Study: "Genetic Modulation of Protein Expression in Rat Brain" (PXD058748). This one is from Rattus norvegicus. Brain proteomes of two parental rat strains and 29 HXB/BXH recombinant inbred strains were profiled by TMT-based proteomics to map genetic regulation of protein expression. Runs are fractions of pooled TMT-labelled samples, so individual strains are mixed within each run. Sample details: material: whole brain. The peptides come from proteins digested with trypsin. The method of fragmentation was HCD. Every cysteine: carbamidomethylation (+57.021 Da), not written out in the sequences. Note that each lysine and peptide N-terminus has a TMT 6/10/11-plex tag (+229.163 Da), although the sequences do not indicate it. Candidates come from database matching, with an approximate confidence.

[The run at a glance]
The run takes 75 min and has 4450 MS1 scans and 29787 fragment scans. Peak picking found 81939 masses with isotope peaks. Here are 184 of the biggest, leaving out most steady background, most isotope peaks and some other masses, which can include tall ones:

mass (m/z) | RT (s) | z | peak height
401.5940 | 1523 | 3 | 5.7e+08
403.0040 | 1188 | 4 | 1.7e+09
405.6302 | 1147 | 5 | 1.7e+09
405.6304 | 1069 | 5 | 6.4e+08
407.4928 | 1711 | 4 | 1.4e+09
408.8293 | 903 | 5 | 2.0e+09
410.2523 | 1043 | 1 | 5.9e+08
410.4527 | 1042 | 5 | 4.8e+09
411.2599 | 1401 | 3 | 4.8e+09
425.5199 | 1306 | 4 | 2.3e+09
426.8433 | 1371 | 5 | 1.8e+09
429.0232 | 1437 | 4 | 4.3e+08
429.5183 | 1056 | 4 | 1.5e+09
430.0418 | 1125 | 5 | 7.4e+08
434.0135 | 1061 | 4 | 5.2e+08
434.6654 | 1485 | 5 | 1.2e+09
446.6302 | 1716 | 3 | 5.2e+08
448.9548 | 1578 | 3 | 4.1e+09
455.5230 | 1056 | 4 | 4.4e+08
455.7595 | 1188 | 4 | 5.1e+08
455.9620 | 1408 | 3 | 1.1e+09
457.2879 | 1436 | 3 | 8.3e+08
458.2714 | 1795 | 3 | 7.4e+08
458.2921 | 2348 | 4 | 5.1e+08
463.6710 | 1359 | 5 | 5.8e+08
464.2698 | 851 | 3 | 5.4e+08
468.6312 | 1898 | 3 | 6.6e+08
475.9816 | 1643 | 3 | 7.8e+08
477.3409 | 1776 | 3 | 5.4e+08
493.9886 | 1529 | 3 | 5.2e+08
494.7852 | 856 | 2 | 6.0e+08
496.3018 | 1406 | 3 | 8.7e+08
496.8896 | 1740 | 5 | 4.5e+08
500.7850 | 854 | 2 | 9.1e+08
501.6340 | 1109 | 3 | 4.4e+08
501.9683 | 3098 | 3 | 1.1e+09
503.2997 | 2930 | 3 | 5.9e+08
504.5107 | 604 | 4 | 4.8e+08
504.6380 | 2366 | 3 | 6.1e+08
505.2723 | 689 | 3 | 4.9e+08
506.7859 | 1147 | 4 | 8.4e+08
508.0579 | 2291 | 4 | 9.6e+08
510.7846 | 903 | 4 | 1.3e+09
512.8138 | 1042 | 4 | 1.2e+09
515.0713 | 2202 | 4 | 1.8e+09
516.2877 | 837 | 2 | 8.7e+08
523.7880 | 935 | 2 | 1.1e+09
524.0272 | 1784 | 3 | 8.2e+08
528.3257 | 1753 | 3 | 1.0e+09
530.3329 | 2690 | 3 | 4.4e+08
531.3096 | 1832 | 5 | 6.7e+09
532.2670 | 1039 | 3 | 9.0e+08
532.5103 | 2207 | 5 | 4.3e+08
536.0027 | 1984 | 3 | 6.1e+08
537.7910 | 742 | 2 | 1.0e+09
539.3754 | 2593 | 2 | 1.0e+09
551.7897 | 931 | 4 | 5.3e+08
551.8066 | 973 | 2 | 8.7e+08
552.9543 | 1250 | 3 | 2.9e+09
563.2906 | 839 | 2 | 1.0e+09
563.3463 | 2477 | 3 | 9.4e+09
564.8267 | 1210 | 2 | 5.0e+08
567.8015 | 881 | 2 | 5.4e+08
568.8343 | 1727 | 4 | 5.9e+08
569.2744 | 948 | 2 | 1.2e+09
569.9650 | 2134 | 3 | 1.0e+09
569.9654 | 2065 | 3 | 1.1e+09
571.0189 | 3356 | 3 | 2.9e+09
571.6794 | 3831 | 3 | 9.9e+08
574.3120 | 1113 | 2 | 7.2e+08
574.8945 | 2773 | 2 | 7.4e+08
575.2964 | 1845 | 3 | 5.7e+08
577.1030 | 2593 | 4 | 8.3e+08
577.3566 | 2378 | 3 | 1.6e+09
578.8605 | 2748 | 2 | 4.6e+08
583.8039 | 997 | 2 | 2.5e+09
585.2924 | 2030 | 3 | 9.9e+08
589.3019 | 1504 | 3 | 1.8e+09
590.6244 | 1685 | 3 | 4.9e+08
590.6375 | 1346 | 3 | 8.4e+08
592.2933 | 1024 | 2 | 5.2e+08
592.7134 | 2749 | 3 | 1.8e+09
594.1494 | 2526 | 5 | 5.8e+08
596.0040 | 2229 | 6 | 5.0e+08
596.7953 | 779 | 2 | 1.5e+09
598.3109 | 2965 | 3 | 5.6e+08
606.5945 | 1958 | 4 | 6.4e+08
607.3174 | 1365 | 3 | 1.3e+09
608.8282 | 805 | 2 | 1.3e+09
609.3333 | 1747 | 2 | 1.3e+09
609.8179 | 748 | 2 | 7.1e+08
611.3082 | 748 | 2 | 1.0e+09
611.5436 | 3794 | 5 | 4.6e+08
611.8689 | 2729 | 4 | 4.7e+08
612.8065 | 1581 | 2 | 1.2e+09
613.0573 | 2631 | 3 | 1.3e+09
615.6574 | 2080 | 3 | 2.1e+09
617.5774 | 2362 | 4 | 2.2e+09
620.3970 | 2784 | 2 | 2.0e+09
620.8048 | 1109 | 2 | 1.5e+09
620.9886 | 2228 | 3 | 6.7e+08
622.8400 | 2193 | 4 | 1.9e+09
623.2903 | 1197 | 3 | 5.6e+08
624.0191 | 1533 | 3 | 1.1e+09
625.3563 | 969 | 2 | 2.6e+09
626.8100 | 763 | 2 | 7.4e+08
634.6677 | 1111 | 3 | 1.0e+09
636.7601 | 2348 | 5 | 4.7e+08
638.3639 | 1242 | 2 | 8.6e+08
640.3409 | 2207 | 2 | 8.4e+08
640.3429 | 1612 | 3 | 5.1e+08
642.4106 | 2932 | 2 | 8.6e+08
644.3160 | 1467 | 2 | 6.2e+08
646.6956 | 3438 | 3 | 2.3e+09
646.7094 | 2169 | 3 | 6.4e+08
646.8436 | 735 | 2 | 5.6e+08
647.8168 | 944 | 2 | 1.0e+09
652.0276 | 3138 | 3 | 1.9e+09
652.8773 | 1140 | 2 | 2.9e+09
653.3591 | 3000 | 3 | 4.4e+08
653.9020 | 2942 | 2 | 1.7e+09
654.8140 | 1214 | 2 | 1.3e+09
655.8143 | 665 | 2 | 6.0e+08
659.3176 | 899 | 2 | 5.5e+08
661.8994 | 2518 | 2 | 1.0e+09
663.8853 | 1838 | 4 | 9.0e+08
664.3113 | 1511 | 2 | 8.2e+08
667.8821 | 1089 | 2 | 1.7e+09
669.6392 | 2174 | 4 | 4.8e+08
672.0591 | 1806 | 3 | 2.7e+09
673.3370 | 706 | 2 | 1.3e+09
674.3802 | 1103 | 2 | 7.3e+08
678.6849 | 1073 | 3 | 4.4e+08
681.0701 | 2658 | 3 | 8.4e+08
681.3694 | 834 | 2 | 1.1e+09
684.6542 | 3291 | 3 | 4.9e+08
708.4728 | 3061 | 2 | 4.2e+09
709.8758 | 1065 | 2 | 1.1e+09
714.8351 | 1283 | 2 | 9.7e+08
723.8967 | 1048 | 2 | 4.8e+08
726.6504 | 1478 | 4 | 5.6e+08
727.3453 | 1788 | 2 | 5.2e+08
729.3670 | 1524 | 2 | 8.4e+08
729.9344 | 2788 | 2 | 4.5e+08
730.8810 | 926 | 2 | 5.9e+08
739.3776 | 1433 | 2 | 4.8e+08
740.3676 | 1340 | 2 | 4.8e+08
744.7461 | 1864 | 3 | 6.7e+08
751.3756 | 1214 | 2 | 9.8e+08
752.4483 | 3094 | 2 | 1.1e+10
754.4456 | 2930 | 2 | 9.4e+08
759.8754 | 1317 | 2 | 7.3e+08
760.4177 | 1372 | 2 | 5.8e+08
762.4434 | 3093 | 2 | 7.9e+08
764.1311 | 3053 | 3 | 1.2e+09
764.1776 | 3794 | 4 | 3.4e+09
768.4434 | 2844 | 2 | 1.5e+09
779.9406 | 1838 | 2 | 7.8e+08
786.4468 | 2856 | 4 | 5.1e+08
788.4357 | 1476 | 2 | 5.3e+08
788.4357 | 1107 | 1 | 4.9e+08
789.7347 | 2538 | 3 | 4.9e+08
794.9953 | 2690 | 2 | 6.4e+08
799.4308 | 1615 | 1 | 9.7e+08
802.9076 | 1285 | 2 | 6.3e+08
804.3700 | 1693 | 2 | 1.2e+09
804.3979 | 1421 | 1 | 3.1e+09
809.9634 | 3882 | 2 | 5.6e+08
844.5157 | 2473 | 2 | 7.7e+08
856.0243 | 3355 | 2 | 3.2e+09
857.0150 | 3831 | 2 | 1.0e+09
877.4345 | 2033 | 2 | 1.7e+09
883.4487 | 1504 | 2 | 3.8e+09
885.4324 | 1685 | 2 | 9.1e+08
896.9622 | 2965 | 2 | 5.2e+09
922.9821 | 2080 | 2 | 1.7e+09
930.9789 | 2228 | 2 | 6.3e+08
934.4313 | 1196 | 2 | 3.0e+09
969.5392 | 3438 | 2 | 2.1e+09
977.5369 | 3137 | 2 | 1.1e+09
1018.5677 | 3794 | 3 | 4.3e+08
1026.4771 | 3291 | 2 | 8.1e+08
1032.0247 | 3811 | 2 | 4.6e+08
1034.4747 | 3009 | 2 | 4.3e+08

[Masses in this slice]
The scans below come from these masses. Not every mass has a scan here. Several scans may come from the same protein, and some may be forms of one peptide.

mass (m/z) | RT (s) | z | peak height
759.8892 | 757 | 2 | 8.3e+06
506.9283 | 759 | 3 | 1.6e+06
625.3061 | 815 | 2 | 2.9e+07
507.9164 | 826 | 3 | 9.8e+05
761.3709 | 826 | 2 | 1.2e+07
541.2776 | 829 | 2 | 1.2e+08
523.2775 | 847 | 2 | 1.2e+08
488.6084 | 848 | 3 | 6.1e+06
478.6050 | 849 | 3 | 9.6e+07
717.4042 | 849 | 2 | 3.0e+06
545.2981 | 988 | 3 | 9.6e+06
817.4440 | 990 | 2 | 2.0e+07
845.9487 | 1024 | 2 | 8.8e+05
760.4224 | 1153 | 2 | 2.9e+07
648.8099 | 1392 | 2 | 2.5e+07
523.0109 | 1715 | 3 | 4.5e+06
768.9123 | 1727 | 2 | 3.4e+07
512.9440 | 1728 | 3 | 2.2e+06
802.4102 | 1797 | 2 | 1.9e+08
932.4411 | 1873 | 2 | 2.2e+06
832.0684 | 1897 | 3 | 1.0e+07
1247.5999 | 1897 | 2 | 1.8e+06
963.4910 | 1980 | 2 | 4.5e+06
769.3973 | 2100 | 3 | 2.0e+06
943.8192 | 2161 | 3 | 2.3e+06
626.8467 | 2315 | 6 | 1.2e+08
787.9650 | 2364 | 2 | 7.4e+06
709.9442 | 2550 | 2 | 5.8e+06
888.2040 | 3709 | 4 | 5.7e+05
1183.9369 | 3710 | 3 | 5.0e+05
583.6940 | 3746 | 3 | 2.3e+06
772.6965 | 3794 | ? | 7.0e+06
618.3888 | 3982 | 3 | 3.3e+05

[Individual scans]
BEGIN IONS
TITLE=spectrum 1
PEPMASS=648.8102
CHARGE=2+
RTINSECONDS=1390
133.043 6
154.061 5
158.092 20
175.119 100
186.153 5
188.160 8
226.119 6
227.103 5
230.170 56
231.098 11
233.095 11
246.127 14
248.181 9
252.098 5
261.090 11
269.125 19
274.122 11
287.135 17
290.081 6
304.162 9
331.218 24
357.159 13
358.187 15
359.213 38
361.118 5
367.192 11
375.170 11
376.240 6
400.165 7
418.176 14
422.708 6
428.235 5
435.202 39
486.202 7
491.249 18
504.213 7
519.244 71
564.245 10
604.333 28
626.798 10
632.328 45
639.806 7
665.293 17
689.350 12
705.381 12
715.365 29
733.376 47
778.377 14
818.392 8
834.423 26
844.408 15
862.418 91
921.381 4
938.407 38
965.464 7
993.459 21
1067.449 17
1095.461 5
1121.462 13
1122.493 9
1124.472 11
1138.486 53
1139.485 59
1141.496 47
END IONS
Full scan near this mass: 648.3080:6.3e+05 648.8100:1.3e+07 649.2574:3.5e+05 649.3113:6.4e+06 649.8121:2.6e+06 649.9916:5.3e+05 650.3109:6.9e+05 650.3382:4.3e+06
Candidates, best first:
- ECLTEMER: 0.99
Assigned peaks: 175.12 is y1; 862.42 is b5; 519.24 is b2; 230.17 is cleaved tag; 733.38 is b4; 632.33 is b3; 435.20 is y3; 938.41 is y7; 359.21 is b1; 715.37 is b4-H2O; 604.33 is a3; 834.42 is a5; 331.22 is a1; 993.46 is b6; 158.09 is y1-NH3; 491.25 is a2; 287.14 is y2-NH3; 665.29 is y5; 844.41 is b5-H2O; 418.18 is y3-NH3; 246.13 is CL-CO internal; 778.38 is y6; 357.16 is CLT-H2O internal; 705.38 is a4; 274.12 is CL internal; 261.09 is EM internal; 233.10 is EM-CO internal; 375.17 is CLT internal; 231.10 is TE internal; 564.25 is y4; 1122.49 is b7; 304.16 is y2; 639.81 is precursor-H2O++; 504.21 is CLTE internal; 965.46 is a6; 133.04 is imm. C(cam); 921.38 is y7-NH3

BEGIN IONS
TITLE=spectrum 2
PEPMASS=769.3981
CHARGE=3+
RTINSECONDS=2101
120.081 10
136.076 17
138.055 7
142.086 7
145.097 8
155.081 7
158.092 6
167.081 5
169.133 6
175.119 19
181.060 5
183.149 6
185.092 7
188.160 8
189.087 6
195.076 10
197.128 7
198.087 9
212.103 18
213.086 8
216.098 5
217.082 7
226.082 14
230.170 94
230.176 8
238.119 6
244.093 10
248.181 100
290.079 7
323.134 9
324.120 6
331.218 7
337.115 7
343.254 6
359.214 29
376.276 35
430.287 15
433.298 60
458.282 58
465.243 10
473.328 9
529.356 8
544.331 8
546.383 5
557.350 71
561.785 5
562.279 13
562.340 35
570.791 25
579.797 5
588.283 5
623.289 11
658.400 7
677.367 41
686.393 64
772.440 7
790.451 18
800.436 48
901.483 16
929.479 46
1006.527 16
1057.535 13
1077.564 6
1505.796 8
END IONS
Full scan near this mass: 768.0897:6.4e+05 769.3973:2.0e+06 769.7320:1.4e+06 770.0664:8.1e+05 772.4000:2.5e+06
Candidates, best first:
- EVVENEQTAASELDEGK: 0.99
Assigned peaks: 230.17 is cleaved tag; 557.35 is b3; 686.39 is b4; 433.30 is y2; 458.28 is b2; 800.44 is b5; 929.48 is b6; 677.37 is y4; 562.34 is y3; 376.28 is y1; 359.21 is b1; 790.45 is y5; 901.48 is y6-H2O; 1006.53 is y7; 430.29 is a2; 226.08 is EN-H2O internal; 1057.54 is b7; 244.09 is EN internal; 544.33 is y3-H2O; 529.36 is a3; 217.08 is SE internal; 772.44 is y5-H2O; 658.40 is a4; 331.22 is a1; 1077.56 is y8; 189.09 is SE-CO internal; 216.10 is EN-CO internal

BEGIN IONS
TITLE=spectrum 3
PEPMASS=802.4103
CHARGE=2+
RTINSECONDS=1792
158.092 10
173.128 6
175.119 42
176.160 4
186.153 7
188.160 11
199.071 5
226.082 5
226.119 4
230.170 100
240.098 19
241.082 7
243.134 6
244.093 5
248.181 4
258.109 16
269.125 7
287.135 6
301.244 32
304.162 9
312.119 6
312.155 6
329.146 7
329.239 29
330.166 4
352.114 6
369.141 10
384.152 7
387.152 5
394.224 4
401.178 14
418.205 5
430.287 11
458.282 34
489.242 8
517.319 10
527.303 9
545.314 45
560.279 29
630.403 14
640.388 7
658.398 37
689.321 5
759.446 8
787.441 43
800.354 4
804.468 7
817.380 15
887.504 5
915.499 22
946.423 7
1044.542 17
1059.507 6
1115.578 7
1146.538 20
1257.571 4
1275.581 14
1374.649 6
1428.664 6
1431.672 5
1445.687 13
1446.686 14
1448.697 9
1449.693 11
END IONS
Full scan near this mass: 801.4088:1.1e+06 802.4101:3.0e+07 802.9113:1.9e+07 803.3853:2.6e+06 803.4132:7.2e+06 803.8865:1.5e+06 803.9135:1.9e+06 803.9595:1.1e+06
Candidates, best first:
- VESLEQEAANER: 0.99
Assigned peaks: 230.17 is cleaved tag; 545.31 is b3; 787.44 is b5; 175.12 is y1; 658.40 is b4; 458.28 is b2; 301.24 is a1; 560.28 is y5; 329.24 is b1; 915.50 is b6; 1146.54 is y10; 240.10 is EQ-H2O internal; 1044.54 is b7; 258.11 is EQ internal; 817.38 is y7; 630.40 is a4; 401.18 is y3-NH3; 1275.58 is y11; 430.29 is a2; 369.14 is EQE-H2O internal; 158.09 is y1-NH3; 517.32 is a3; 527.30 is b3-H2O; 304.16 is y2; 759.45 is a5; 489.24 is y4; 1115.58 is b8; 946.42 is y8; 329.15 is QEA internal; 640.39 is b4-H2O; 1059.51 is y9; 287.14 is y2-NH3; 312.16 is ESL-H2O internal; 243.13 is LE internal; 689.32 is y6; 226.08 is NE-H2O internal; 418.21 is y3; 887.50 is a6; 244.09 is NE internal; 387.15 is EQE internal; 800.35 is y7-NH3; 330.17 is ESL internal; 1257.57 is y11-H2O

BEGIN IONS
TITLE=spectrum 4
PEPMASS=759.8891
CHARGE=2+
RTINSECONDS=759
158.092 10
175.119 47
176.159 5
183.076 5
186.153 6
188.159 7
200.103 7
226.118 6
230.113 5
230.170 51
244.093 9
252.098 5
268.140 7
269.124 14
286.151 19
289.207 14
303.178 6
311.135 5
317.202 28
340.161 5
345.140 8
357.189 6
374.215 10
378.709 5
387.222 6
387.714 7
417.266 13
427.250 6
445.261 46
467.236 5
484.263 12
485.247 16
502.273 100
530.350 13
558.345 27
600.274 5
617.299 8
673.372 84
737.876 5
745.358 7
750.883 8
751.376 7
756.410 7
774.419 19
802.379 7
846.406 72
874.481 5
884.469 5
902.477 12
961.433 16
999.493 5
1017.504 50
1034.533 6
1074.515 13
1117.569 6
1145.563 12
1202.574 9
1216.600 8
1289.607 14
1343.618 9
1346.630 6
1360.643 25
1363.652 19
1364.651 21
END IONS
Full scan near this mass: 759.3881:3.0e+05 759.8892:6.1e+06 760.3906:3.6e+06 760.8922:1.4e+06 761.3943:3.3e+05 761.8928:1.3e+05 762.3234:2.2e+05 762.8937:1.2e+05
Candidates, best first:
- SQLDTQDQAQR: 0.99
Assigned peaks: 502.27 is y4; 673.37 is b4; 846.41 is y7; 230.17 is cleaved tag; 1017.50 is b7; 175.12 is y1; 445.26 is b2; 317.20 is b1; 558.35 is b3; 774.42 is b5; 286.15 is y2-NH3; 485.25 is y4-NH3; 961.43 is y8; 289.21 is a1; 417.27 is a2; 530.35 is a3; 1074.52 is y9; 1145.56 is b8; 902.48 is b6; 484.26 is y4-H2O; 374.22 is y3; 158.09 is y1-NH3; 244.09 is QD internal; 1202.57 is y10; 750.88 is precursor-H2O++; 345.14 is DTQ internal; 1216.60 is b9; 617.30 is y5; 751.38 is precursor-NH3++; 745.36 is y6; 200.10 is QA internal; 756.41 is b5-H2O; 427.25 is b2-H2O; 303.18 is y2; 357.19 is y3-NH3; 1117.57 is a8; 230.11 is TQ internal; 999.49 is b7-H2O; 884.47 is b6-H2O; 600.27 is y5-NH3; 874.48 is a6

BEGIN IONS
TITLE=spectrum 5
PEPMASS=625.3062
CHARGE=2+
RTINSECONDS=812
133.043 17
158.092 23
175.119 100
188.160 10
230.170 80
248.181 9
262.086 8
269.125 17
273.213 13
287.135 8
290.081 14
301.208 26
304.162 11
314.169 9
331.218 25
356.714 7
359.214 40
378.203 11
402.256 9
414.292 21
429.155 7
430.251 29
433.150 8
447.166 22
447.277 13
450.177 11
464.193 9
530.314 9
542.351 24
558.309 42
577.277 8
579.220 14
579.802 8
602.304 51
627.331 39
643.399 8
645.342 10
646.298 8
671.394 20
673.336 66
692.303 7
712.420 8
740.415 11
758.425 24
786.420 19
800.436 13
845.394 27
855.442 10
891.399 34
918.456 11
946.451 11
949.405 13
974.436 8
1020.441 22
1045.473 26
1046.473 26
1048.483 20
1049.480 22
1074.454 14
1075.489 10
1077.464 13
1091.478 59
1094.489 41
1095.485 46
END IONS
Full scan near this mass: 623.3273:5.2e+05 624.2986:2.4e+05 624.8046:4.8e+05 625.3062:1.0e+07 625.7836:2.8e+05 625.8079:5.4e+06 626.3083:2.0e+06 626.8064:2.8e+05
Candidates, best first:
- ALQEECDR: 0.99
Assigned peaks: 175.12 is y1; 230.17 is cleaved tag; 301.21 is b1; 542.35 is b3; 158.09 is y1-NH3; 414.29 is b2; 671.39 is b4; 133.04 is imm. C(cam); 579.22 is y4; 273.21 is a1; 949.41 is y7; 800.44 is b5; 450.18 is y3; 1075.49 is b7; 433.15 is y3-NH3; 643.40 is a4

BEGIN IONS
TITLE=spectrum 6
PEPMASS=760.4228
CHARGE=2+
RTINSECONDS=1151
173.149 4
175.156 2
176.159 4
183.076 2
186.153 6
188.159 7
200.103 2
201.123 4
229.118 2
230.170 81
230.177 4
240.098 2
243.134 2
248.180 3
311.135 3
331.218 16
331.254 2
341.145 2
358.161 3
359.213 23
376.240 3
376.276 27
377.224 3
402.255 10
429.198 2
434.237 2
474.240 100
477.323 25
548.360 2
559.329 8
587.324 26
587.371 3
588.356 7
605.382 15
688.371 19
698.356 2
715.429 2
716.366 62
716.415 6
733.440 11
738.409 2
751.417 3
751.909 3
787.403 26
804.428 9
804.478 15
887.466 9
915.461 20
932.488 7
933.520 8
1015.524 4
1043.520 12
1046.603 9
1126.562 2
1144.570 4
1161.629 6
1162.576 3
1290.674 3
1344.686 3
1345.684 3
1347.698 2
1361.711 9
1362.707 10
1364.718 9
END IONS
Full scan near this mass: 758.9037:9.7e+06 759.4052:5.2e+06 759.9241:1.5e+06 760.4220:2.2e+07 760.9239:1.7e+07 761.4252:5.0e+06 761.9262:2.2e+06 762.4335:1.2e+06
Candidates, best first:
- EDLEAQQTK: 0.99
Assigned peaks: 474.24 is b2; 230.17 is cleaved tag; 716.37 is b4; 376.28 is y1; 787.40 is b5; 587.32 is b3; 477.32 is y2; 359.21 is b1; 915.46 is b6; 688.37 is a4; 331.22 is a1; 804.48 is y5; 605.38 is y3; 1043.52 is b7; 733.44 is y4; 1046.60 is y7; 887.47 is a6; 933.52 is y6; 559.33 is a3; 588.36 is y3-NH3; 716.42 is y4-NH3; 1161.63 is y8; 1015.52 is a7; 201.12 is DL-CO internal; 1144.57 is b8; 751.91 is precursor-NH3++; 358.16 is DLE internal; 587.37 is y3-H2O; 751.42 is precursor-H2O++; 200.10 is AQ internal; 229.12 is DL internal; 243.13 is LE internal; 1126.56 is b8-H2O; 715.43 is y4-H2O; 429.20 is DLEA internal; 698.36 is b4-H2O

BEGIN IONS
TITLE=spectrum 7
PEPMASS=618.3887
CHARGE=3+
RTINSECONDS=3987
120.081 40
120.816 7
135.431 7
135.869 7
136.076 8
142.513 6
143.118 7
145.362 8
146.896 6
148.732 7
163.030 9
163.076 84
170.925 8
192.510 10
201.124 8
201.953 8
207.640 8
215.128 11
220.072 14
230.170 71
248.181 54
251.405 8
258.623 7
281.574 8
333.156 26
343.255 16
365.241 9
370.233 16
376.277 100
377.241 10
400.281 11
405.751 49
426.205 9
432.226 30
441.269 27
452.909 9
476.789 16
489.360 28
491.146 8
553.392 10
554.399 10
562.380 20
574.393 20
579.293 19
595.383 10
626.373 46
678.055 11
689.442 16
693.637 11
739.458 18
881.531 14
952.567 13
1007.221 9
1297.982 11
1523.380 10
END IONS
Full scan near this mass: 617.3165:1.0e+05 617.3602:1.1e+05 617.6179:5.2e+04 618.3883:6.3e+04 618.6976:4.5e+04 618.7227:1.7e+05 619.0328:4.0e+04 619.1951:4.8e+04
Candidates, best first:
- GLPEIAAAVLEALK: 0.98
Assigned peaks: 376.28 is y1; 230.17 is cleaved tag; 626.37 is b4; 489.36 is y2; 739.46 is b5; 689.44 is y4; 881.53 is b7; 952.57 is b8; 400.28 is b2

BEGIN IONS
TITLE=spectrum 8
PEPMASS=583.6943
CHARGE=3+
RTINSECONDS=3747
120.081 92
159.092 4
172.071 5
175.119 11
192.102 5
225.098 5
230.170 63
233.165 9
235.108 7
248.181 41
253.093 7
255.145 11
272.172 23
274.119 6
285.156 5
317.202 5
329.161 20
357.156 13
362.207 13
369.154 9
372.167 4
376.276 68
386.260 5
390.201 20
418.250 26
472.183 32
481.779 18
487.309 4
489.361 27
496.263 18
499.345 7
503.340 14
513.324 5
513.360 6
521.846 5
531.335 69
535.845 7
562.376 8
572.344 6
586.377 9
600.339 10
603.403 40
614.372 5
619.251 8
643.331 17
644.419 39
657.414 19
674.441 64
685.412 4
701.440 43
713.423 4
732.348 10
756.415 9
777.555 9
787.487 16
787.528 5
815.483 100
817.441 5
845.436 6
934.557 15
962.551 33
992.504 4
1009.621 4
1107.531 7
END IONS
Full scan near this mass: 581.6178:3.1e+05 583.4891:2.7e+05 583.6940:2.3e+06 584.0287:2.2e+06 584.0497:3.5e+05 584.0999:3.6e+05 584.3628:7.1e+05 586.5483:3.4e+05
Candidates, best first:
- STIIGNFIANLK: 0.99
Assigned peaks: 815.48 is b6; 120.08 is imm. F; 531.34 is b3; 376.28 is y1; 674.44 is y4; 230.17 is cleaved tag; 701.44 is b5; 603.40 is y3; 644.42 is b4; 962.55 is b7; 489.36 is y2; 418.25 is b2; 657.41 is y4-NH3; 787.49 is a6; 934.56 is a7; 503.34 is a3; 586.38 is y3-NH3; 317.20 is b1; 787.53 is y5; 285.16 is IGN internal; 172.07 is GN internal; 513.32 is b3-H2O

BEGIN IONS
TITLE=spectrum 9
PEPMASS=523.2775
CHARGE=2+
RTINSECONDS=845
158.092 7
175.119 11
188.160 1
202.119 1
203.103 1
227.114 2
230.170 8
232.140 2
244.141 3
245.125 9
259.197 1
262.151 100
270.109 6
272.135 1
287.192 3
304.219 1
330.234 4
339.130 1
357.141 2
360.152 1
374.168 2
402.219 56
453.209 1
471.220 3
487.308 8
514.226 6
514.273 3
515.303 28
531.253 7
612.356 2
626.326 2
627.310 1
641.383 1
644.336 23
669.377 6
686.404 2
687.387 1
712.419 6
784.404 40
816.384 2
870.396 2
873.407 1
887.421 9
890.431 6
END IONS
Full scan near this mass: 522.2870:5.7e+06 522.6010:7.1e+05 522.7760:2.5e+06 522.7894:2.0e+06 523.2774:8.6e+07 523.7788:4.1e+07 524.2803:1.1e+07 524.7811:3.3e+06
Candidates, best first:
- GDLPGDSR: 0.99
Assigned peaks: 262.15 is y2; 402.22 is b2; 784.40 is b6; 515.30 is b3; 644.34 is y6; 175.12 is y1; 245.13 is y2-NH3; 230.17 is cleaved tag; 487.31 is a3; 531.25 is y5; 158.09 is y1-NH3; 669.38 is b5; 514.23 is y5-NH3; 270.11 is PGD internal; 244.14 is y2-H2O; 287.19 is b1; 514.27 is precursor-H2O++; 357.14 is PGDS internal; 626.33 is y6-H2O; 612.36 is b4; 360.15 is y3-NH3; 627.31 is y6-NH3; 259.20 is a1; 641.38 is a5

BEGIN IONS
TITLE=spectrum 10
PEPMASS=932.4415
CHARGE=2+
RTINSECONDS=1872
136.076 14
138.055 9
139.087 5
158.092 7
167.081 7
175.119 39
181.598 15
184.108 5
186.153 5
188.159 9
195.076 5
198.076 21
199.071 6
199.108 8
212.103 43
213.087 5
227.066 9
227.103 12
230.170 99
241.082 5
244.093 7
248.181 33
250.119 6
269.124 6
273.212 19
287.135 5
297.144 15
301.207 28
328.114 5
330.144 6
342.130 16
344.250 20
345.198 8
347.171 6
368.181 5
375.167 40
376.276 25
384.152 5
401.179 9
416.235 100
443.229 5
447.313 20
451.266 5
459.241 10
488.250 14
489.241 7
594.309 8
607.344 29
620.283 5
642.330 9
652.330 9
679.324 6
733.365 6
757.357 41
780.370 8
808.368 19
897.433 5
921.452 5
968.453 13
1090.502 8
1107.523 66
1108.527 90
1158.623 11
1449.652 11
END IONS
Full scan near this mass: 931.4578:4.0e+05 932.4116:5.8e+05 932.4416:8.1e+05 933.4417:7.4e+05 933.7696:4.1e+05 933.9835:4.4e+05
Candidates, best first:
- ADPEDPNYLMANER: 0.99
Assigned peaks: 416.24 is b2; 230.17 is cleaved tag; 1108.53 is y9 isotope; 1107.52 is y9; 757.36 is b5; 375.17 is PNY internal; 175.12 is y1; 301.21 is b1; 273.21 is a1; 342.13 is DPE internal; 136.08 is imm. Y; 488.25 is PNYL internal; 968.45 is b7; 401.18 is y3-NH3; 642.33 is b4; 1090.50 is y9-NH3; 489.24 is y4; 158.09 is y1-NH3; 733.37 is y6; 620.28 is y5; 287.14 is y2-NH3

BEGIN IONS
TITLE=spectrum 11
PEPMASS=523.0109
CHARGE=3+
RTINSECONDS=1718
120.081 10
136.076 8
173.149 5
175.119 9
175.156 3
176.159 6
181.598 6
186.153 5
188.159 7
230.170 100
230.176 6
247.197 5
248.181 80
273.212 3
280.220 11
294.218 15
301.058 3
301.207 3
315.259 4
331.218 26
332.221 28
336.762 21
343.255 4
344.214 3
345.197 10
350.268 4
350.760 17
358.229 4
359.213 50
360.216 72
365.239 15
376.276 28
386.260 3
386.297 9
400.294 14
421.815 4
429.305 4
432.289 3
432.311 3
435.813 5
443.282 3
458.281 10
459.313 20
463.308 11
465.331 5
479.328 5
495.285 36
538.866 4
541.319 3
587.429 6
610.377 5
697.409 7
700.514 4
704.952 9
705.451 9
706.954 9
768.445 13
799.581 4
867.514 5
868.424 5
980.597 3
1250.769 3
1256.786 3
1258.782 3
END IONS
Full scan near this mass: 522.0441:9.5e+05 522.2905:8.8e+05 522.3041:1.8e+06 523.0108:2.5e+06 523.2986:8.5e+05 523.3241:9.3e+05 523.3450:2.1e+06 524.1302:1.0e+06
Candidates, best first:
- KIVASFSK: 0.99
Assigned peaks: 230.17 is cleaved tag; 376.28 is y1; 350.76 is b2++; 294.22 is b1++; 400.29 is b3++; 768.45 is y5; 463.31 is y2; 120.08 is imm. F; 697.41 is y4; 587.43 is b1; 610.38 is y3; 479.33 is b5++; 435.81 is b4++; 867.51 is y6; 700.51 is b2; 799.58 is b3; 980.60 is y7

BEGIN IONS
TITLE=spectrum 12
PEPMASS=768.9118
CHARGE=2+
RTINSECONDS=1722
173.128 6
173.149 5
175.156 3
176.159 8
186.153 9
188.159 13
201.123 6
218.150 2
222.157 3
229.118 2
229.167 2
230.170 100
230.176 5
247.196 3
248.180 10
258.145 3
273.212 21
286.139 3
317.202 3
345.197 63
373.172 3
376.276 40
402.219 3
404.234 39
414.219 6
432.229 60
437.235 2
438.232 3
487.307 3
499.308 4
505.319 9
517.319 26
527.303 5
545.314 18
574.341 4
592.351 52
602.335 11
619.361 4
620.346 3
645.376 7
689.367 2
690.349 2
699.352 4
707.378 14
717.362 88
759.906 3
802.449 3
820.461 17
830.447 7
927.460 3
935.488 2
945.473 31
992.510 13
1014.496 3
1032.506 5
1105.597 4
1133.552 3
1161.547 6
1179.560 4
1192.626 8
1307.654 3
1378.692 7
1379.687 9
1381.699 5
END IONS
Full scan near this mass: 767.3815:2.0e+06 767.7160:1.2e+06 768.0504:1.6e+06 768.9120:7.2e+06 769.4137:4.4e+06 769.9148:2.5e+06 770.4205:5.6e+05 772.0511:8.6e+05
Candidates, best first:
- DSIGDIDSEK: 0.99
Assigned peaks: 230.17 is cleaved tag; 717.36 is b5; 345.20 is b1; 432.23 is b2; 592.35 is y3; 376.28 is y1; 404.23 is a2; 945.47 is b7; 517.32 is a3; 545.31 is b3; 820.46 is y5; 707.38 is y4; 992.51 is y7; 602.34 is b4; 505.32 is y2; 1192.63 is y9; 830.45 is b6; 1161.55 is b9; 414.22 is b2-H2O; 201.12 is SI internal; 173.13 is SI-CO internal; 527.30 is b3-H2O; 1032.51 is b8; 574.34 is y3-H2O; 699.35 is b5-H2O; 1105.60 is y8; 1014.50 is b8-H2O; 373.17 is SIGD internal; 1133.55 is a9; 258.15 is SIG internal; 317.20 is a1; 402.22 is y5-NH3++; 487.31 is y2-H2O; 802.45 is y5-H2O; 286.14 is IGD internal; 927.46 is b7-H2O; 759.91 is precursor-H2O++; 229.12 is DI internal; 690.35 is y4-NH3; 689.37 is y4-H2O; 935.49 is y6

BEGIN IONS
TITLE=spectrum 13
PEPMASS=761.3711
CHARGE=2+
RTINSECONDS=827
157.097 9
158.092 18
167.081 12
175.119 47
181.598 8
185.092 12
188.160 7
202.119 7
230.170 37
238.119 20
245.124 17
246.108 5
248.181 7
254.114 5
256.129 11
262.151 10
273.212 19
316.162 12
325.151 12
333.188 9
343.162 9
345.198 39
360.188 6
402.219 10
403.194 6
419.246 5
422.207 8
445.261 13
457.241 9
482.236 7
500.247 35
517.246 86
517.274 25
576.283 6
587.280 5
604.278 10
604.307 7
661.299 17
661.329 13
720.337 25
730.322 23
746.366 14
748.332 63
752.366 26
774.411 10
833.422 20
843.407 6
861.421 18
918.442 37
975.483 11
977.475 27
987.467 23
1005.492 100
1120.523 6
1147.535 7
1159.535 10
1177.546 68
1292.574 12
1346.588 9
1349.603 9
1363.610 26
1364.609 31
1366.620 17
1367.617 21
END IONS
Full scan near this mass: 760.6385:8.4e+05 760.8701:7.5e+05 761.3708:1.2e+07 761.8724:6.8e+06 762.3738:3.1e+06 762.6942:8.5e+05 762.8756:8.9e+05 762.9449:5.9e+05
Candidates, best first:
- DGDSGSLGSPSASR: 0.99
Assigned peaks: 1005.49 is y11; 517.25 is b3; 1177.55 is y13; 748.33 is b6; 175.12 is y1; 345.20 is b1; 230.17 is cleaved tag; 918.44 is b8; 500.25 is y5-NH3; 752.37 is precursor-H2O++; 720.34 is a6; 517.27 is y5; 987.47 is b9-H2O; 730.32 is b6-H2O; 238.12 is PSA-H2O internal; 833.42 is a7; 861.42 is b7; 158.09 is y1-NH3; 661.30 is b5; 245.12 is y2-NH3; 661.33 is y7; 185.09 is SP internal; 316.16 is y3-NH3; 167.08 is SP-H2O internal; 256.13 is PSA internal; 604.28 is b4; 774.41 is y8; 1159.54 is y13-H2O; 262.15 is y2; 402.22 is b2; 343.16 is SPSA internal; 157.10 is SP-CO internal; 333.19 is y3; 604.31 is y6; 843.41 is b7-H2O; 403.19 is y4-NH3; 576.28 is a4; 1120.52 is y12; 246.11 is SAS internal; 587.28 is y6-NH3

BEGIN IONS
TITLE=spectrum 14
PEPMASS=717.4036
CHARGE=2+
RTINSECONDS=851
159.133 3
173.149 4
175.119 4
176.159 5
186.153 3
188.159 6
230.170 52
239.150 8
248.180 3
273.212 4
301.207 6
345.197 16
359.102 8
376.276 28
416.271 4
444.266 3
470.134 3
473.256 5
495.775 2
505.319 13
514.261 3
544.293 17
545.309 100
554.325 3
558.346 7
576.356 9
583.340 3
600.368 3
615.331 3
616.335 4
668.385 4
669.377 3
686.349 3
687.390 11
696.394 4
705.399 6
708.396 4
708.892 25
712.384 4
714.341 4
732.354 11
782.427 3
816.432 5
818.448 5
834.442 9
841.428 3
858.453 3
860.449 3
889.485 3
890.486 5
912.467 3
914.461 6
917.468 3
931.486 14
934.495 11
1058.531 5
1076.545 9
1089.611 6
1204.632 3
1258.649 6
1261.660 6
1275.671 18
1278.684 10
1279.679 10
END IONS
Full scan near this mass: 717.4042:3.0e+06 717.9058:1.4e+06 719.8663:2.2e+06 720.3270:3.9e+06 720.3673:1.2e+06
Candidates, best first:
- DVREEAEK: 0.99
Assigned peaks: 545.31 is y7++; 230.17 is cleaved tag; 376.28 is y1; 708.89 is precursor-NH3++; 345.20 is b1; 505.32 is y2; 687.39 is y4-H2O; 834.44 is y5; 576.36 is y3; 558.35 is y3-H2O; 705.40 is y4; 1089.61 is y7; 816.43 is y5-H2O; 1058.53 is b7; 712.38 is b4-NH3; 416.27 is a2; 708.40 is precursor-H2O++; 600.37 is b3; 858.45 is b5; 841.43 is b5-NH3; 444.27 is b2; 912.47 is b6-NH3; 583.34 is b3-NH3; 514.26 is VREE internal; 495.78 is y6++

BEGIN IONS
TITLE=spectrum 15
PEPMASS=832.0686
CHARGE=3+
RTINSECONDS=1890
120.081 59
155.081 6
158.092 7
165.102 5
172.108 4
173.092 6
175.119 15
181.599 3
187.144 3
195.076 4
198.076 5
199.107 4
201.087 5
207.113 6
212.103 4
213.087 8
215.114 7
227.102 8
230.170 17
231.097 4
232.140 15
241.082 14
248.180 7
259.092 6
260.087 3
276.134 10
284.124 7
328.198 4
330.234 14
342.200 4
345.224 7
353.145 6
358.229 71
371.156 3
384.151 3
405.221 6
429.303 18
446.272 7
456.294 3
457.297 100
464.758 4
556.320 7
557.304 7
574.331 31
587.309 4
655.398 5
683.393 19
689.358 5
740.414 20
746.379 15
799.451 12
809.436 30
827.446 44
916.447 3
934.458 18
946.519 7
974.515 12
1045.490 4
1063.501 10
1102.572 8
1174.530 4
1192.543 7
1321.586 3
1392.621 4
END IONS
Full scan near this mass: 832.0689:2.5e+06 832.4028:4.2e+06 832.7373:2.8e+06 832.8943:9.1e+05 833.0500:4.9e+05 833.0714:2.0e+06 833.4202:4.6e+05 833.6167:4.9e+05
Candidates, best first:
- QVPEGSFQAEEETSGDQTLGR: 0.99
Assigned peaks: 457.30 is b2; 358.23 is b1; 120.08 is imm. F; 827.45 is b6; 574.33 is y5; 809.44 is b6-H2O; 740.41 is b5; 683.39 is b4; 429.30 is a2; 934.46 is y9; 230.17 is cleaved tag; 175.12 is y1; 232.14 is y2; 746.38 is y7; 330.23 is a1; 241.08 is EE-H2O internal; 974.52 is b7; 799.45 is a6; 1063.50 is y10; 276.13 is FQ internal; 213.09 is ET-H2O internal; 227.10 is PE internal; 1102.57 is b8; 446.27 is y4; 284.12 is PEG internal; 946.52 is a7; 158.09 is y1-NH3; 1192.54 is y11; 215.11 is y2-NH3; 345.22 is y3; 557.30 is y5-NH3; 556.32 is y5-H2O; 259.09 is EE internal; 173.09 is AE-CO internal; 689.36 is y6; 201.09 is AE internal; 655.40 is a4; 231.10 is ET internal; 1174.53 is y11-H2O; 199.11 is PE-CO internal; 328.20 is y3-NH3; 1392.62 is y13; 1045.49 is y10-H2O; 371.16 is PEGS internal; 260.09 is SGD internal; 916.45 is y9-H2O; 1321.59 is y12

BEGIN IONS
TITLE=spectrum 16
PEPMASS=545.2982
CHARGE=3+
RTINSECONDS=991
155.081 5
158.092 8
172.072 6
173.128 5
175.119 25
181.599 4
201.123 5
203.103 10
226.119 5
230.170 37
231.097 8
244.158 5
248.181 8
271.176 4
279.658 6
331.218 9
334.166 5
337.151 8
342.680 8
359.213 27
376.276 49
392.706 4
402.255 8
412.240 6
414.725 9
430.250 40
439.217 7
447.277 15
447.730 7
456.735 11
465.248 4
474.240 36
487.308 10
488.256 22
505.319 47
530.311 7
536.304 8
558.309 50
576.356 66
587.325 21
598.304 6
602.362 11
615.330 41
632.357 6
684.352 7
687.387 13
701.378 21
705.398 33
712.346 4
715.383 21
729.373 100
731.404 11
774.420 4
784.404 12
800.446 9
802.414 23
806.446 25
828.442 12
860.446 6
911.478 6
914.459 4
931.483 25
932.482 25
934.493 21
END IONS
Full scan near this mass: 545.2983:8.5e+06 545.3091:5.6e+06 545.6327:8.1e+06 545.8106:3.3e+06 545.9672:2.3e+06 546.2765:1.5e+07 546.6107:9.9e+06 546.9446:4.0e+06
Candidates, best first:
- EAQGNVTEAEK: 0.99
Assigned peaks: 729.37 is b5; 576.36 is y3; 558.31 is b3; 376.28 is y1; 505.32 is y2; 615.33 is b4; 430.25 is b2; 230.17 is cleaved tag; 705.40 is y4; 359.21 is b1; 806.45 is y5; 701.38 is a5; 687.39 is y4-H2O; 828.44 is b6; 203.10 is TE-CO internal; 487.31 is y2-H2O; 331.22 is a1; 800.45 is a6; 231.10 is TE internal; 402.26 is a2; 530.31 is a3; 598.30 is b4-NH3; 911.48 is b7-H2O; 412.24 is b2-H2O; 172.07 is GN internal; 201.12 is VT internal; 173.13 is VT-CO internal; 244.16 is y2-H2O++; 712.35 is b5-NH3

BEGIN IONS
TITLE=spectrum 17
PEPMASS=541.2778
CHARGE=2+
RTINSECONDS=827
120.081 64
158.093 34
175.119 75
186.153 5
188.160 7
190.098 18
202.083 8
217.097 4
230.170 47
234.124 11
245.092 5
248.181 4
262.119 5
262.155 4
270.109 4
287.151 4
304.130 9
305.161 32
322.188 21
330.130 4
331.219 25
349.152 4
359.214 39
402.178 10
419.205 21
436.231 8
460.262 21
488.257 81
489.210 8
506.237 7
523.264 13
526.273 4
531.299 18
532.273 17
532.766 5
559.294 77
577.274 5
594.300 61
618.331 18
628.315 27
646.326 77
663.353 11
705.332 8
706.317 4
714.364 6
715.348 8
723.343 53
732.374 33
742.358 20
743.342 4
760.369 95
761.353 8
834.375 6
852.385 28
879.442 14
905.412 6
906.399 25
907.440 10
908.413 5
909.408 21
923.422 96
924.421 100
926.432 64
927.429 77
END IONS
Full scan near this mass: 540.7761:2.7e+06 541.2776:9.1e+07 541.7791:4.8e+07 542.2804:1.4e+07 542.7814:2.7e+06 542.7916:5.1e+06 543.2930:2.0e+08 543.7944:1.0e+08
Candidates, best first:
- EEASNFR: 0.99
Assigned peaks: 760.37 is b5; 488.26 is b2; 646.33 is b4; 559.29 is b3; 175.12 is y1; 120.08 is imm. F; 594.30 is y5; 723.34 is y6; 230.17 is cleaved tag; 359.21 is b1; 158.09 is y1-NH3; 732.37 is a5; 305.16 is y2-NH3; 628.32 is b4-H2O; 331.22 is a1; 322.19 is y2; 419.21 is y3-NH3; 460.26 is a2; 742.36 is b5-H2O; 531.30 is a3; 618.33 is a4; 532.27 is precursor-H2O++; 879.44 is a6; 523.26 is y4; 234.12 is NF-CO internal; 907.44 is b6; 436.23 is y3; 705.33 is y6-H2O; 202.08 is SN internal; 506.24 is y4-NH3; 577.27 is y5-NH3; 262.12 is NF internal; 532.77 is precursor-NH3++; 349.15 is SNF internal; 743.34 is b5-NH3; 706.32 is y6-NH3

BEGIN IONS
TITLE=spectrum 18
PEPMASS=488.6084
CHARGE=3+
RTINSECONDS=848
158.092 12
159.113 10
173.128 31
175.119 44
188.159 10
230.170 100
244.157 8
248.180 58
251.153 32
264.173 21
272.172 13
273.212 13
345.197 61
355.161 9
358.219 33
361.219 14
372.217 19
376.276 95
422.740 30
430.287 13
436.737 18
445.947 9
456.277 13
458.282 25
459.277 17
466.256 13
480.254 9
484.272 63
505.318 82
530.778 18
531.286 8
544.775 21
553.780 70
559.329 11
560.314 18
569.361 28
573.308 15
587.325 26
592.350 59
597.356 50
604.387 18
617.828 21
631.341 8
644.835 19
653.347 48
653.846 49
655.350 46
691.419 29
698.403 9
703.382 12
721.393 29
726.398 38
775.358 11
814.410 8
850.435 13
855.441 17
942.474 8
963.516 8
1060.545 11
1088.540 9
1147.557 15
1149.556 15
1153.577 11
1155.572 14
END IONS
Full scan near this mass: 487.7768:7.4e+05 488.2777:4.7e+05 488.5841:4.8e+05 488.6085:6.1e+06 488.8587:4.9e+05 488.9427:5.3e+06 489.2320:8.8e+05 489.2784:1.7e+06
Candidates, best first:
- DRLEESEK: 0.99
Assigned peaks: 230.17 is cleaved tag; 376.28 is y1; 505.32 is y2; 484.27 is b2-NH3; 345.20 is b1; 592.35 is y3; 597.36 is b3-NH3; 726.40 is b4-NH3; 251.15 is b2++; 721.39 is y4; 544.78 is b7++; 372.22 is b4++; 436.74 is b5++; 560.31 is y7++; 855.44 is b5-NH3; 850.44 is y5; 703.38 is y4-H2O; 1060.55 is a7; 1088.54 is b7; 480.25 is b6++; 942.47 is b6-NH3; 963.52 is y6; 244.16 is y2-H2O++

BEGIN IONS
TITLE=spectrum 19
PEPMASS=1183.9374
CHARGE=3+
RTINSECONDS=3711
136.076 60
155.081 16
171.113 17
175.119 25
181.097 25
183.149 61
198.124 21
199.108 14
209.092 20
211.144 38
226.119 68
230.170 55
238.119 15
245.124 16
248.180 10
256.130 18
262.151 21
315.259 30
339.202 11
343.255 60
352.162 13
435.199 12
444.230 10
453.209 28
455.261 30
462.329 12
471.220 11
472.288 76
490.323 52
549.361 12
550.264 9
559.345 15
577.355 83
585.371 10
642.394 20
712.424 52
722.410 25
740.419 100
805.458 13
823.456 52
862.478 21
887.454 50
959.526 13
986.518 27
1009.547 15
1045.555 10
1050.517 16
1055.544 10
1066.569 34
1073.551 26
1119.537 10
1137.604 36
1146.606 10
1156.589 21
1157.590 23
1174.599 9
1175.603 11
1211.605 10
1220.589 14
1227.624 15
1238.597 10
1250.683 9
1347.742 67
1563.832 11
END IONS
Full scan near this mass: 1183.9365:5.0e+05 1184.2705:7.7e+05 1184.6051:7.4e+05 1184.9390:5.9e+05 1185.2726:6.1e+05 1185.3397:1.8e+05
Candidates, best first:
- LFSYM(+15.99)YSTAPTPQPGTGGTPLAGFGYGLPISR: 0.99
Assigned peaks: 740.42 is b4; 577.36 is b3; 472.29 is y4; 226.12 is PQ internal; 1347.74 is y13; 183.15 is PL-CO internal; 343.26 is b1; 136.08 is imm. Y; 230.17 is cleaved tag; 823.46 is b5-CH4SO; 490.32 is b2; 712.42 is a4; 887.45 is b5; 211.14 is PL internal; 1137.60 is y11; 1066.57 is y10; 315.26 is a1; 455.26 is y4-NH3; 986.52 is b6-CH4SO; 1073.55 is b7-CH4SO; 181.10 is PT-H2O internal; 175.12 is y1; 722.41 is b4-H2O; 198.12 is PQ-CO internal; 862.48 is y8; 262.15 is y2; 642.39 is y6; 256.13 is PGT internal; 171.11 is GL internal; 245.12 is y2-NH3; 1050.52 is b6; 155.08 is PG internal; 559.35 is b3-H2O; 238.12 is PGT-H2O internal; 1009.55 is y9; 199.11 is PT internal; 1220.59 is b8-H2O; 805.46 is y7; 462.33 is a2; 549.36 is a3; 471.22 is PGTGGT internal; 339.20 is PLAG internal; 1175.60 is b8-CH4SO isotope; 585.37 is y5; 1238.60 is b8; 1119.54 is b7-H2O; 1250.68 is y12; 1174.60 is b8-CH4SO

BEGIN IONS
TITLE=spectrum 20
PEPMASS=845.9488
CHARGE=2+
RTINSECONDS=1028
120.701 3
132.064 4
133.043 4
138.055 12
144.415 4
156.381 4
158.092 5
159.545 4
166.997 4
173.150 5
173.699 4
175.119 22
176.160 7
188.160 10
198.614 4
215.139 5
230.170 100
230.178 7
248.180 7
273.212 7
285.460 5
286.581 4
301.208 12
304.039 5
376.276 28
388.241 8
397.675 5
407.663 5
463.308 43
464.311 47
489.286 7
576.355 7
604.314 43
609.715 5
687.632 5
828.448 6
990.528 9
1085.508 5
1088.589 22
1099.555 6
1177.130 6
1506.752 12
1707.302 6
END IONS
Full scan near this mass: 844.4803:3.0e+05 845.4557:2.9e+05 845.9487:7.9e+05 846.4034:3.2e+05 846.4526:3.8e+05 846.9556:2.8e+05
Candidates, best first:
- ASTDPPTSEAEK: 0.99
Assigned peaks: 230.17 is cleaved tag; 604.31 is b4; 376.28 is y1; 301.21 is b1; 990.53 is y7; 388.24 is b2; 576.36 is y3; 273.21 is a1; 489.29 is b3

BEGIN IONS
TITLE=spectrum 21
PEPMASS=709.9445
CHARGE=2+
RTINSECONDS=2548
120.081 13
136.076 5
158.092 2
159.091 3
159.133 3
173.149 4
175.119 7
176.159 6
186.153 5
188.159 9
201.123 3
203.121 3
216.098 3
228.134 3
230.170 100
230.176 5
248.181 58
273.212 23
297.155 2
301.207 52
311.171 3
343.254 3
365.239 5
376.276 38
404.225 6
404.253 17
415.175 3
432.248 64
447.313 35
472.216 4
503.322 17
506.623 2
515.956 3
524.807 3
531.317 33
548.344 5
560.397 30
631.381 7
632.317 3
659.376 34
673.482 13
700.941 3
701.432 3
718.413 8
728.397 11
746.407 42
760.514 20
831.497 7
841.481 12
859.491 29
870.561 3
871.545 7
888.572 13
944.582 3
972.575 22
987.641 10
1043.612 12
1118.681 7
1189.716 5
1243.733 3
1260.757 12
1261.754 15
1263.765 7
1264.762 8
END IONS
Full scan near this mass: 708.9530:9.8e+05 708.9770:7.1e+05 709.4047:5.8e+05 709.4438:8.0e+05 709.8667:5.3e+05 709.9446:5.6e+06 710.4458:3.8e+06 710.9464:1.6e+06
Candidates, best first:
- AMVQSLLAK: 0.99
Assigned peaks: 230.17 is cleaved tag; 432.25 is b2; 301.21 is b1; 746.41 is b5; 376.28 is y1; 447.31 is y2; 659.38 is b4; 531.32 is b3; 560.40 is y3; 859.49 is b6; 273.21 is a1; 972.58 is b7; 760.51 is y5; 404.25 is a2; 503.32 is a3; 673.48 is y4; 888.57 is y6; 841.48 is b6-H2O; 1043.61 is b8; 728.40 is b5-H2O; 987.64 is y7; 718.41 is a5; 831.50 is a6; 631.38 is a4; 1118.68 is y8; 871.55 is y6-NH3; 870.56 is y6-H2O; 216.10 is QS internal; 944.58 is a7; 201.12 is SL internal; 228.13 is VQ internal; 701.43 is precursor-NH3++; 700.94 is precursor-H2O++

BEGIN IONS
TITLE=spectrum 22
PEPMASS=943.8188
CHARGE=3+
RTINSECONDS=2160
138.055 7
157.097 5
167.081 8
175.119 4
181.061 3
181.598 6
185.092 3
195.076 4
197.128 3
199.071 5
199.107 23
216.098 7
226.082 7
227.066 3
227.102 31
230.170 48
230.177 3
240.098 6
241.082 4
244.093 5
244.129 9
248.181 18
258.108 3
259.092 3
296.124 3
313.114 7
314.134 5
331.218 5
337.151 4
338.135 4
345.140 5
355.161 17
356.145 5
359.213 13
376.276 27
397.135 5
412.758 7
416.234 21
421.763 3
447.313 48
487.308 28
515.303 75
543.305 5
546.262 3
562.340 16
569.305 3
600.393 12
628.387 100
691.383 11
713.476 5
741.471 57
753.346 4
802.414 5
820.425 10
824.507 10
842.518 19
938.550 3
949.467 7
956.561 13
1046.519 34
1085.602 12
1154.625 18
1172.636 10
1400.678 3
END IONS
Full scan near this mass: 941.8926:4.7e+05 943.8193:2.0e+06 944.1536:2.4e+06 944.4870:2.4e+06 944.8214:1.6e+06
Candidates, best first:
- EGVILTNESVASPEQPEEEDAK: 0.99
Assigned peaks: 628.39 is b4; 515.30 is b3; 741.47 is b5; 230.17 is cleaved tag; 447.31 is y2; 1046.52 is y7; 227.10 is PE internal; 487.31 is a3; 376.28 is y1; 199.11 is PE-CO internal; 416.23 is b2; 842.52 is b6; 1154.63 is b9-H2O; 355.16 is PEQ internal; 562.34 is y3; 956.56 is b7; 359.21 is b1; 1085.60 is b8; 600.39 is a4; 691.38 is y4; 820.43 is y5; 824.51 is b6-H2O; 1172.64 is b9; 167.08 is SP-H2O internal; 949.47 is y6; 216.10 is TN internal; 226.08 is NE-H2O internal; 240.10 is EQ-H2O internal; 331.22 is a1; 157.10 is GV internal; 713.48 is a5; 356.15 is PEE internal; 314.13 is SPE internal; 244.09 is NE internal; 802.41 is y5-H2O; 345.14 is TNE internal; 241.08 is EE-H2O internal; 338.14 is PEE-H2O internal; 337.15 is PEQ-H2O internal; 258.11 is EQ internal; 1400.68 is y10; 185.09 is SP internal; 938.55 is b7-H2O; 259.09 is EE internal; 296.12 is SPE-H2O internal

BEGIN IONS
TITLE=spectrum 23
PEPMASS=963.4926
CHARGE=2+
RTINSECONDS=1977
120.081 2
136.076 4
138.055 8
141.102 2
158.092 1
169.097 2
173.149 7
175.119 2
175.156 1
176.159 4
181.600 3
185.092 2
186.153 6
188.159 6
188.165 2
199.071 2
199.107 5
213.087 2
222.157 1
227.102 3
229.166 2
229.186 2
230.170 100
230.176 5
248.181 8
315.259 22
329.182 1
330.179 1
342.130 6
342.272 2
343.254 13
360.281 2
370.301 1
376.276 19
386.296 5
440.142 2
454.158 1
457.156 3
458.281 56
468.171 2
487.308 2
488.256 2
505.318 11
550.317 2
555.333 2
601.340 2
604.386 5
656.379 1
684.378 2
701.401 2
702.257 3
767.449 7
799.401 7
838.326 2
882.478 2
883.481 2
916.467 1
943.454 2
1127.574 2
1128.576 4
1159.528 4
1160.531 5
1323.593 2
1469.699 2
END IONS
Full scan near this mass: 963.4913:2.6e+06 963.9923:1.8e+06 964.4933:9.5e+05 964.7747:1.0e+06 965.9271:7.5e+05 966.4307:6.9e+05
Candidates, best first:
- IDPEDGSTDYVEK: 0.99
Assigned peaks: 230.17 is cleaved tag; 458.28 is b2; 315.26 is a1; 376.28 is y1; 343.25 is b1; 505.32 is y2; 799.40 is b5; 767.45 is y4; 342.13 is DPE internal; 1160.53 is b9 isotope; 199.11 is PE-CO internal; 604.39 is y3; 136.08 is imm. Y; 1159.53 is b9; 227.10 is PE internal; 457.16 is DPED internal; 487.31 is y2-H2O; 684.38 is b4; 213.09 is DP internal; 1127.57 is y8; 555.33 is b3; 185.09 is DP-CO internal; 943.45 is b7; 882.48 is y5; 656.38 is a4

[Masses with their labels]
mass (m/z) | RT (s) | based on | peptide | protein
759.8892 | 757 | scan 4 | SQLDTQDQAQR | Rars2
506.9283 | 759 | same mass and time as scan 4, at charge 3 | SQLDTQDQAQR | Rars2
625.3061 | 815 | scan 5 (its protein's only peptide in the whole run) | ALQEECDR | Med22 (rests on one peptide)
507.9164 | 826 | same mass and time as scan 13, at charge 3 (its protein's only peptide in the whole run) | DGDSGSLGSPSASR | Smpd3 (rests on one peptide)
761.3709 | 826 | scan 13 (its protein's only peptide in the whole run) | DGDSGSLGSPSASR | Smpd3 (rests on one peptide)
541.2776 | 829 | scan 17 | EEASNFR | Psma3
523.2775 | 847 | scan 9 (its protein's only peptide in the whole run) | GDLPGDSR | Fga (rests on one peptide)
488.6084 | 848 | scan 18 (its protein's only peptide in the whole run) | DRLEESEK | Kif13b (rests on one peptide)
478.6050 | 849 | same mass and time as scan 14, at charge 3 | DVREEAEK | Psma3
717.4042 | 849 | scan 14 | DVREEAEK | Psma3
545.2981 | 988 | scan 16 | EAQGNVTEAEK | Ccdc51
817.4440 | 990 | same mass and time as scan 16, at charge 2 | EAQGNVTEAEK | Ccdc51
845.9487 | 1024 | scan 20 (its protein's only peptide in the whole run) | ASTDPPTSEAEK | Stox2 (rests on one peptide)
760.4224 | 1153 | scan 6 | EDLEAQQTK | Ccdc51
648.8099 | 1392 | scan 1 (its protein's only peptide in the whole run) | ECLTEMER | Gid8 (rests on one peptide)
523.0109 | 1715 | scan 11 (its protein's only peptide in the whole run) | KIVASFSK | Fbxo21 (rests on one peptide)
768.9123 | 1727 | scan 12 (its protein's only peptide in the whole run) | DSIGDIDSEK | Ddhd2 (rests on one peptide)
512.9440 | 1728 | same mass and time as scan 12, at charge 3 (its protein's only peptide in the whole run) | DSIGDIDSEK | Ddhd2 (rests on one peptide)
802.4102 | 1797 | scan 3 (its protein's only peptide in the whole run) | VESLEQEAANER | App (rests on one peptide)
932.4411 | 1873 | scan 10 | ADPEDPNYLMANER | a variant or close relative of Rufy3
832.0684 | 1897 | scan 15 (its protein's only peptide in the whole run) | QVPEGSFQAEEETSGDQTLGR | Ndufv3 (rests on one peptide)
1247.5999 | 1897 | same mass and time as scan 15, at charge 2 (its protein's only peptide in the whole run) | QVPEGSFQAEEETSGDQTLGR | Ndufv3 (rests on one peptide)
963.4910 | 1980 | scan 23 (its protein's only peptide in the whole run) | IDPEDGSTDYVEK | RCG21059 (A6KDI7) (rests on one peptide)
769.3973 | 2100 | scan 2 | EVVENEQTAASELDEGK | Epb41l2
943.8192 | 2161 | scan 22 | EGVILTNESVASPEQPEEEDAK | Nsun2
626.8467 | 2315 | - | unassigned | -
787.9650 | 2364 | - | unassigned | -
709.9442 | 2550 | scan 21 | AMVQSLLAK | Adprs
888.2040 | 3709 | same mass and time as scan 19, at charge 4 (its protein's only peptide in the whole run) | LFSYM(+15.99)YSTAPTPQPGTGGTPLAGFGYGLPISR | Pdk2 (rests on one peptide)
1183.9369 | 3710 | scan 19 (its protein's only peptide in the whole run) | LFSYM(+15.99)YSTAPTPQPGTGGTPLAGFGYGLPISR | Pdk2 (rests on one peptide)
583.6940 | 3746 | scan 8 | STIIGNFIANLK | Rars2
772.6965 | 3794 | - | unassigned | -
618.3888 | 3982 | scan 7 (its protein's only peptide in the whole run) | GLPEIAAAVLEALK | Idnk (rests on one peptide)

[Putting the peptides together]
- Scans 4 and 8: 2 peptides of Probable arginine--tRNA ligase, mitochondrial (Rars2, B0BNA3). These scans cover residues 57-67 and 147-158 of its 578 residues.
- Scans 6 and 16: 2 peptides of Mitochondrial potassium channel (Ccdc51, Q5PPN7). These scans cover residues 97-107 and 121-129 of its 410 residues.
- Scans 14 and 17: 2 peptides of Proteasome subunit alpha type-3 (Psma3, P18422). These scans cover residues 94-100 and 231-238 of its 255 residues.